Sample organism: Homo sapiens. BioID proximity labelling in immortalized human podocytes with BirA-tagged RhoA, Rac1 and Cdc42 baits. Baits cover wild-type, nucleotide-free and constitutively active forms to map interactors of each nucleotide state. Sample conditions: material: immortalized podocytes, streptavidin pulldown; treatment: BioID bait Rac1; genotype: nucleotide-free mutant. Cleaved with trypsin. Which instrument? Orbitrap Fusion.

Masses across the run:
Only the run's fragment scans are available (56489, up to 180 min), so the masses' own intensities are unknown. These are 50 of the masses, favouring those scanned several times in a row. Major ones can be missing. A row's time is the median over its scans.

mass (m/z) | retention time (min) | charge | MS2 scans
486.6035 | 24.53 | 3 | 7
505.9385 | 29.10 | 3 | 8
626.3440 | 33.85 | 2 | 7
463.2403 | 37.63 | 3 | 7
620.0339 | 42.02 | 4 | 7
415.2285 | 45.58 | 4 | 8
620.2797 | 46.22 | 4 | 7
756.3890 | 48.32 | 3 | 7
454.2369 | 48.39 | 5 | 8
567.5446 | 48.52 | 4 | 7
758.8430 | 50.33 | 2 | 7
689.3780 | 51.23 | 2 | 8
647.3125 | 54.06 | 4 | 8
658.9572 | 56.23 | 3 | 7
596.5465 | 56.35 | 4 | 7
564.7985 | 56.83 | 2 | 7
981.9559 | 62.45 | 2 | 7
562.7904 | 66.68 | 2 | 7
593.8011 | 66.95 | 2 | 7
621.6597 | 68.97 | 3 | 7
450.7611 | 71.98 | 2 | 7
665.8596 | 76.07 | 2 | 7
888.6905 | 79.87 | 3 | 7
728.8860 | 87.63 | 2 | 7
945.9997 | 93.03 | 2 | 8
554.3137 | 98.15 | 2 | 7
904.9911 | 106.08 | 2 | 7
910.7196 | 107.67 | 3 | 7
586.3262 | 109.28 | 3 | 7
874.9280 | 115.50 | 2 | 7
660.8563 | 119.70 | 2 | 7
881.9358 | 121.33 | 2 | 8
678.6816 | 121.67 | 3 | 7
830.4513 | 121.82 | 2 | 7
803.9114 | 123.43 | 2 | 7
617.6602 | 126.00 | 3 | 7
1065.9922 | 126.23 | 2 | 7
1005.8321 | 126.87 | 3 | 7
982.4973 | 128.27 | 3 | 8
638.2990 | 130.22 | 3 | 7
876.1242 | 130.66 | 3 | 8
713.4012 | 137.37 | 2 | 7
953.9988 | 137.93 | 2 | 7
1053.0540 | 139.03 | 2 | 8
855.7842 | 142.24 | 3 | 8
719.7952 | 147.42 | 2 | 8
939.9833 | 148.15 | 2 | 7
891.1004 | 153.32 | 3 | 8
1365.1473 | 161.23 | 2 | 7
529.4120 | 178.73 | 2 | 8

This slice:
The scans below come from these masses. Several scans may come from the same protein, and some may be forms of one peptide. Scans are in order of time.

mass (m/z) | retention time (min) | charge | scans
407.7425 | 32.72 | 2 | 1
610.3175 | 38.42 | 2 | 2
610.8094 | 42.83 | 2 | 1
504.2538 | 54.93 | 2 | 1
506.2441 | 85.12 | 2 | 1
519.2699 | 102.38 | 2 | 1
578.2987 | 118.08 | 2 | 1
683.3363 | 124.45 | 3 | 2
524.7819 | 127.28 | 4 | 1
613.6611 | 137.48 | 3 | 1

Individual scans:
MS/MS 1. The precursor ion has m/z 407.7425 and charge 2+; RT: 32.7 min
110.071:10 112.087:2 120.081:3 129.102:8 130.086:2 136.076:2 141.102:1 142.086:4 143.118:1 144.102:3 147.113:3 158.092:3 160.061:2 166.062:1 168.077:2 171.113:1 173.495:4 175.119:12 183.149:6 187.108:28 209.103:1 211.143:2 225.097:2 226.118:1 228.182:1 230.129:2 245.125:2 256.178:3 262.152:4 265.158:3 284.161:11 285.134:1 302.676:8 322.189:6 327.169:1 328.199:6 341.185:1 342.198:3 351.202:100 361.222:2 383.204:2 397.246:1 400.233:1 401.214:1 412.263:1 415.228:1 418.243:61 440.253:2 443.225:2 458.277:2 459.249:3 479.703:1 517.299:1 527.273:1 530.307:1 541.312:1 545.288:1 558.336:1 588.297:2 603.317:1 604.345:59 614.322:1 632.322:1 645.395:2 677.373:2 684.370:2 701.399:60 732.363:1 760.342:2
Possible sequences: {"IPK(+58.01)GVSR": "75%"}
From: Large ribosomal subunit protein eL29 (RPL29, P47914), if the peptide is right
Peaks accounted for: y1 (175.12), y2 (262.15), y3 (361.22), y4 (418.24), y5 (604.35), y5++ (302.68), y6 (701.40), y6++ (351.20), b2 (211.14), b3 (397.25), y1-NH3 (158.09), y2-NH3 (245.13), y4-H2O (400.23), y4-NH3 (401.21), y6-NH3 (684.37), y6-H2O++ (342.20), a2 (183.15), int. VS (187.11), int. PK(+58.01) (284.16), int. PK(+58.01)G (341.19), int. PK(+58.01)GV (440.25), immonium R-NH3 (112.09)

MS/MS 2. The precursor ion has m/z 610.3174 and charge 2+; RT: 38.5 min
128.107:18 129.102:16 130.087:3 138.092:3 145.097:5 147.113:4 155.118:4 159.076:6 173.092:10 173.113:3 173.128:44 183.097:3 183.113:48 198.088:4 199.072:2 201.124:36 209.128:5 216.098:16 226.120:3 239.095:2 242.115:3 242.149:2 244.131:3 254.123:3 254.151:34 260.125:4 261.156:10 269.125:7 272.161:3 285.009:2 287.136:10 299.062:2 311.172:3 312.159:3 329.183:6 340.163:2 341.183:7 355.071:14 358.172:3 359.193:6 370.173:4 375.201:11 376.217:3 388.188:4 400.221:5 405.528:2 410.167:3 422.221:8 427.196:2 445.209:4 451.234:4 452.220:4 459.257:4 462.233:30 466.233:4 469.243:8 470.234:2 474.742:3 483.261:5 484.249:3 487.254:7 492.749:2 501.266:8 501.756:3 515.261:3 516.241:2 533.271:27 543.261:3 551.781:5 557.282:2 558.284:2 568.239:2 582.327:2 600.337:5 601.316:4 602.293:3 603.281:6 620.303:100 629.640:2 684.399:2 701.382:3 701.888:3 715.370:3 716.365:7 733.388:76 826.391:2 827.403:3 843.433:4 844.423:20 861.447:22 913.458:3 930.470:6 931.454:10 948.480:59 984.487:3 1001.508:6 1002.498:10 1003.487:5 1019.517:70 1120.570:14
Possible sequences: {"VTASQLSASNNK": "99%"}
From: Serine/threonine-protein kinase MRCK alpha (CDC42BPA, Q5VT25)
Peaks accounted for: y1 (147.11), y2 (261.16), y3 (375.20), y4 (462.23), y5 (533.27), y6 (620.30), y7 (733.39), y8 (861.45), y9 (948.48), y9++ (474.74), y10 (1019.52), y11 (1120.57), b2 (201.12), b3 (272.16), b4 (359.19), b5 (487.25), b6 (600.34), y1-H2O (129.10), y1-NH3 (130.09), y2-NH3 (244.13), y3-NH3 (358.17), y4-NH3 (445.21), y5-H2O (515.26), y5-NH3 (516.24), y6-H2O (602.29), y6-NH3 (603.28), y7-H2O (715.37), y7-NH3 (716.37), y8-H2O (843.43), y8-NH3 (844.42), y8-H2O++ (422.22), y9-H2O (930.47), y9-NH3 (931.45), y9-NH3++ (466.23), y10-H2O (1001.51), y10-NH3 (1002.50), y11-H2O++ (551.78), b2-H2O (183.11), b3-H2O (254.15), b4-H2O (341.18), b5-H2O (469.24), b6-H2O (582.33), a2 (173.13), a5 (459.26), parent-H2O++ (601.32), int. TA-CO (145.10), int. AS (159.08), int. TA (173.09), int. SQ-H2O (198.09), int. SQ (216.10), int. TAS-H2O (242.12), int. TAS (260.13), int. ASQ-H2O (269.13), int. ASQ (287.14), int. SQL-H2O (311.17), int. SQL (329.18), int. TASQ (388.19), int. ASQL (400.22)

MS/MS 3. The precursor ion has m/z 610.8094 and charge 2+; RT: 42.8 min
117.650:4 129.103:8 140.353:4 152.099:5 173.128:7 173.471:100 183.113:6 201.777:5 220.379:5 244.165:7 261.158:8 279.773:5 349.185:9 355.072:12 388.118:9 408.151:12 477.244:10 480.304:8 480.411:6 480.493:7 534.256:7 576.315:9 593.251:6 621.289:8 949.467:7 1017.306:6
Against scan 2, this peptide measures about 0.98 Da heavier. Recurring here: scan 2's y2. Moved by the same mass: scan 2's y5 to 534.26, y6 to 621.29, y9 to 949.47.
Possible sequences: {"VTASQLSASN(+0.98)NK": "65%", "VTASQLSASNN(+0.98)K": "15%"}
These differ only in where the modification sits.
From: Serine/threonine-protein kinase MRCK alpha (CDC42BPA, Q5VT25), if the peptide is right
Peaks accounted for, assuming the first: y2 (261.16), y5 (534.26), y6 (621.29), y9 (949.47), y1-H2O (129.10), b2-H2O (183.11), a2 (173.13), a3 (244.17)

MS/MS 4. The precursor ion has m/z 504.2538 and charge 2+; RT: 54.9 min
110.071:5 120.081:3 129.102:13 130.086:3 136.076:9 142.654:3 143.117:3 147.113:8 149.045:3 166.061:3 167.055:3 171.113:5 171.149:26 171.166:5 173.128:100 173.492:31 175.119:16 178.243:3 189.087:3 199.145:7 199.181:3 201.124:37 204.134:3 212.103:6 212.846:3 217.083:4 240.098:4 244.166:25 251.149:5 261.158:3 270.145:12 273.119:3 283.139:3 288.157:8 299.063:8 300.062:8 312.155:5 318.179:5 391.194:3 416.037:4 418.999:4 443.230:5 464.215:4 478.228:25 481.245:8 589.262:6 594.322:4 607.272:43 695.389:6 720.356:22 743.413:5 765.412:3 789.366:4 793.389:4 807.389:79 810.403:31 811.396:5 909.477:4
Possible sequences: {"SLSLESTDR": "99%"}
From: Serine/threonine-protein kinase MRCK alpha (CDC42BPA, Q5VT25)
Peaks accounted for: y1 (175.12), y3 (391.19), y4 (478.23), y5 (607.27), y6 (720.36), y7 (807.39), b2 (201.12), b3 (288.16), y2-NH3 (273.12), y5-H2O (589.26), b3-H2O (270.15), a2 (173.13), int. ST (189.09), int. ES (217.08)

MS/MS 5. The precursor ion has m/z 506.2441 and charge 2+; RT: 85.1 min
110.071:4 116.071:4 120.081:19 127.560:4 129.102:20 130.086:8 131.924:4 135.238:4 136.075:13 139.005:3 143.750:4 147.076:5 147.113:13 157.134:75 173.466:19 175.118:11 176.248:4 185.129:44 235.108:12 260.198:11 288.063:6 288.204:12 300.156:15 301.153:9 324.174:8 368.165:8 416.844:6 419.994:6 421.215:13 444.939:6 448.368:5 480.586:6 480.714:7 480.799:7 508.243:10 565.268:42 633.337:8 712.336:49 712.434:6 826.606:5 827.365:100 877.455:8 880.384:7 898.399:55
Possible sequences: {"LADFGSC(+58.01)LK": "99%"}
From: Serine/threonine-protein kinase MRCK alpha (CDC42BPA, Q5VT25) (or a close relative)
Peaks accounted for: y1 (147.11), y2 (260.20), y3 (421.22), y4 (508.24), y5 (565.27), y6 (712.34), y7 (827.37), y8 (898.40), b2 (185.13), b3 (300.16), y1-H2O (129.10), y1-NH3 (130.09), y8-H2O (880.38), a2 (157.13), immonium F (120.08)

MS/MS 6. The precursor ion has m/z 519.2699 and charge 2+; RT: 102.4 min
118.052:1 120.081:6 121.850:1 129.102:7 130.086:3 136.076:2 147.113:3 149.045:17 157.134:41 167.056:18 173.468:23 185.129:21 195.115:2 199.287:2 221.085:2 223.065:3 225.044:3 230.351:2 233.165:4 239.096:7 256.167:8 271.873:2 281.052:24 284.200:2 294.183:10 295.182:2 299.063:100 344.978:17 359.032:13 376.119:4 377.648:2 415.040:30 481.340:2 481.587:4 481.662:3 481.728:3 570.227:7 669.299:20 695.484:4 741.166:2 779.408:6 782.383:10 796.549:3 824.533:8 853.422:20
Possible sequences: {"ALAIVC(+58.01)DFK": "99%"}
From: Serine/threonine-protein kinase MRCK alpha (CDC42BPA, Q5VT25)
Peaks accounted for: y1 (147.11), y2 (294.18), y4 (570.23), y5 (669.30), y6 (782.38), y7 (853.42), b2 (185.13), b3 (256.17), y1-H2O (129.10), y1-NH3 (130.09), a2 (157.13), int. AIV (284.20), int. VC(+58.01)D (376.12), immonium F (120.08)

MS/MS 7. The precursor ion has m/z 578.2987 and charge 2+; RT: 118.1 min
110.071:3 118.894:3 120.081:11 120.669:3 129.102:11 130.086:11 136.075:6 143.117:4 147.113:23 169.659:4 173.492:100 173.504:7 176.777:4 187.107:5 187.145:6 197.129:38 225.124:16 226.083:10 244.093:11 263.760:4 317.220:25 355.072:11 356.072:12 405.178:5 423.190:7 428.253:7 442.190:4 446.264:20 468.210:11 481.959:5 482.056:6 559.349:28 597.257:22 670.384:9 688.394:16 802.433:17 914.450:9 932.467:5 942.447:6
Possible sequences: {"(-17.03)-QLENELEGLK": "99%"}
From: Serine/threonine-protein kinase MRCK alpha (CDC42BPA, Q5VT25)
Peaks accounted for: y1 (147.11), y3 (317.22), y4 (446.26), y5 (559.35), y6 (688.39), y7 (802.43), b2 (225.12), b4 (468.21), b5 (597.26), y1-H2O (129.10), y1-NH3 (130.09), y4-H2O (428.25), y6-H2O (670.38), y8-NH3 (914.45), a2 (197.13), int. EN-H2O (226.08), int. EN (244.09)

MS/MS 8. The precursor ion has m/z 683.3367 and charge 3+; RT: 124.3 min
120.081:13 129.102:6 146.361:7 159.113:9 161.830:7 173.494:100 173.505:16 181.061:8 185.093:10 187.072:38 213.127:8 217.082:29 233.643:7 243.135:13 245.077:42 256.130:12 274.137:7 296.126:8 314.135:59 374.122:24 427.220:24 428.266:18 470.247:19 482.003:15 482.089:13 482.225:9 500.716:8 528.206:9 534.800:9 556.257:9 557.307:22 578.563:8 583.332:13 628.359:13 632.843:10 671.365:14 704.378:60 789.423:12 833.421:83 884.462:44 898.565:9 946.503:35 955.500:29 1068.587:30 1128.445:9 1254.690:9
Possible sequences: {"DEEFSVSSVLASDVIHASR": "99%"}
From: Serine/threonine-protein kinase MRCK alpha (CDC42BPA, Q5VT25)
Peaks accounted for: y4 (470.25), y5 (583.33), y8 (884.46), y9 (955.50), y10 (1068.59), y10++ (534.80), y12 (1254.69), y13++ (671.37), b2 (245.08), b3 (374.12), a2 (217.08), immonium F (120.08)

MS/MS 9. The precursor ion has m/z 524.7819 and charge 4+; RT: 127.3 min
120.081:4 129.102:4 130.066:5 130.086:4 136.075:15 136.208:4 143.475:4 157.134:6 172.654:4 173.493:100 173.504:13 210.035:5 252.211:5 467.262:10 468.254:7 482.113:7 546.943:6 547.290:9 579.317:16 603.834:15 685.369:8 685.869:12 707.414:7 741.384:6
Possible sequences: {"EKNILEYLEWAKPFTSK": "90%"}
From: Serine/threonine-protein kinase MRCK alpha (CDC42BPA, Q5VT25)
Peaks accounted for: y5 (579.32), y6 (707.41), y9++ (547.29), y10++ (603.83), y11++ (685.37), y1-H2O (129.10), y1-NH3 (130.09), b4-H2O (467.26), b4-NH3 (468.25), immonium F (120.08), immonium Y (136.08), y11++ M+1 (685.87)

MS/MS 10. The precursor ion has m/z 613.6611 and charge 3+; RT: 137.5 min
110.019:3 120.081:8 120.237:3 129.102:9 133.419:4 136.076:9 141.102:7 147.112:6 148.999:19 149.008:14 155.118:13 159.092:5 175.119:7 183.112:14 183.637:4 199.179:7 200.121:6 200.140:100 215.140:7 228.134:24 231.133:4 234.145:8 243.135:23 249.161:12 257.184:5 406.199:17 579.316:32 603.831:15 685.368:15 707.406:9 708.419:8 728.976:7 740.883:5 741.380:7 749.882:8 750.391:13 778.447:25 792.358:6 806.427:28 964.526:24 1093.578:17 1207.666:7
Compared with scan 9, this peptide measures about 257.14 Da lighter. The peaks in common include that scan's y5, y6, y10++ and y11++.
Possible sequences: {"NILEYLEWAKPFTSK": "99%"}
From: Serine/threonine-protein kinase MRCK alpha (CDC42BPA, Q5VT25)
Peaks accounted for: y1 (147.11), y2 (234.15), y5 (579.32), y6 (707.41), y7 (778.45), y8 (964.53), y9 (1093.58), y10++ (603.83), y11++ (685.37), y12++ (749.88), y13++ (806.43), b2 (228.13), y1-H2O (129.10), y3-H2O++ (159.09), y12-H2O++ (740.88), y12-NH3++ (741.38), a2 (200.14), int. LE-CO (215.14), int. LE (243.14), int. LEY (406.20), immonium F (120.08), immonium Y (136.08), y12++ M+1 (750.39)

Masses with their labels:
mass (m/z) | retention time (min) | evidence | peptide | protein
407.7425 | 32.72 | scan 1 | IPK(+58.01)GVSR (uncertain) | RPL29, if the peptide is right
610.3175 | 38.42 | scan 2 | VTASQLSASNNK | CDC42BPA
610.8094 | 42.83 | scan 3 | VTASQLSASN(+0.98)NK (uncertain) | CDC42BPA, if the peptide is right
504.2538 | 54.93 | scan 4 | SLSLESTDR | CDC42BPA
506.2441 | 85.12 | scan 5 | LADFGSC(+58.01)LK | CDC42BPA (or a close relative)
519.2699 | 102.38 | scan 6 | ALAIVC(+58.01)DFK | CDC42BPA
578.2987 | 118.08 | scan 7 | (-17.03)-QLENELEGLK | CDC42BPA
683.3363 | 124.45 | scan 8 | DEEFSVSSVLASDVIHASR | CDC42BPA
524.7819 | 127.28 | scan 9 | EKNILEYLEWAKPFTSK | CDC42BPA
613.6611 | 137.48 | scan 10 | NILEYLEWAKPFTSK | CDC42BPA

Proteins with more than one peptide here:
- Scans 2, 4, 5, 6, 7, 8, 9 and 10: 8 peptides of Serine/threonine-protein kinase MRCK alpha (CDC42BPA, Q5VT25). These scans cover residues 50-66, 217-225, 658-667, 1104-1112, 1138-1156, 1165-1176 and 1719-1727 of its 1732 residues. 1 of the peptides could also come from a close relative. Scan 3 may belong here too.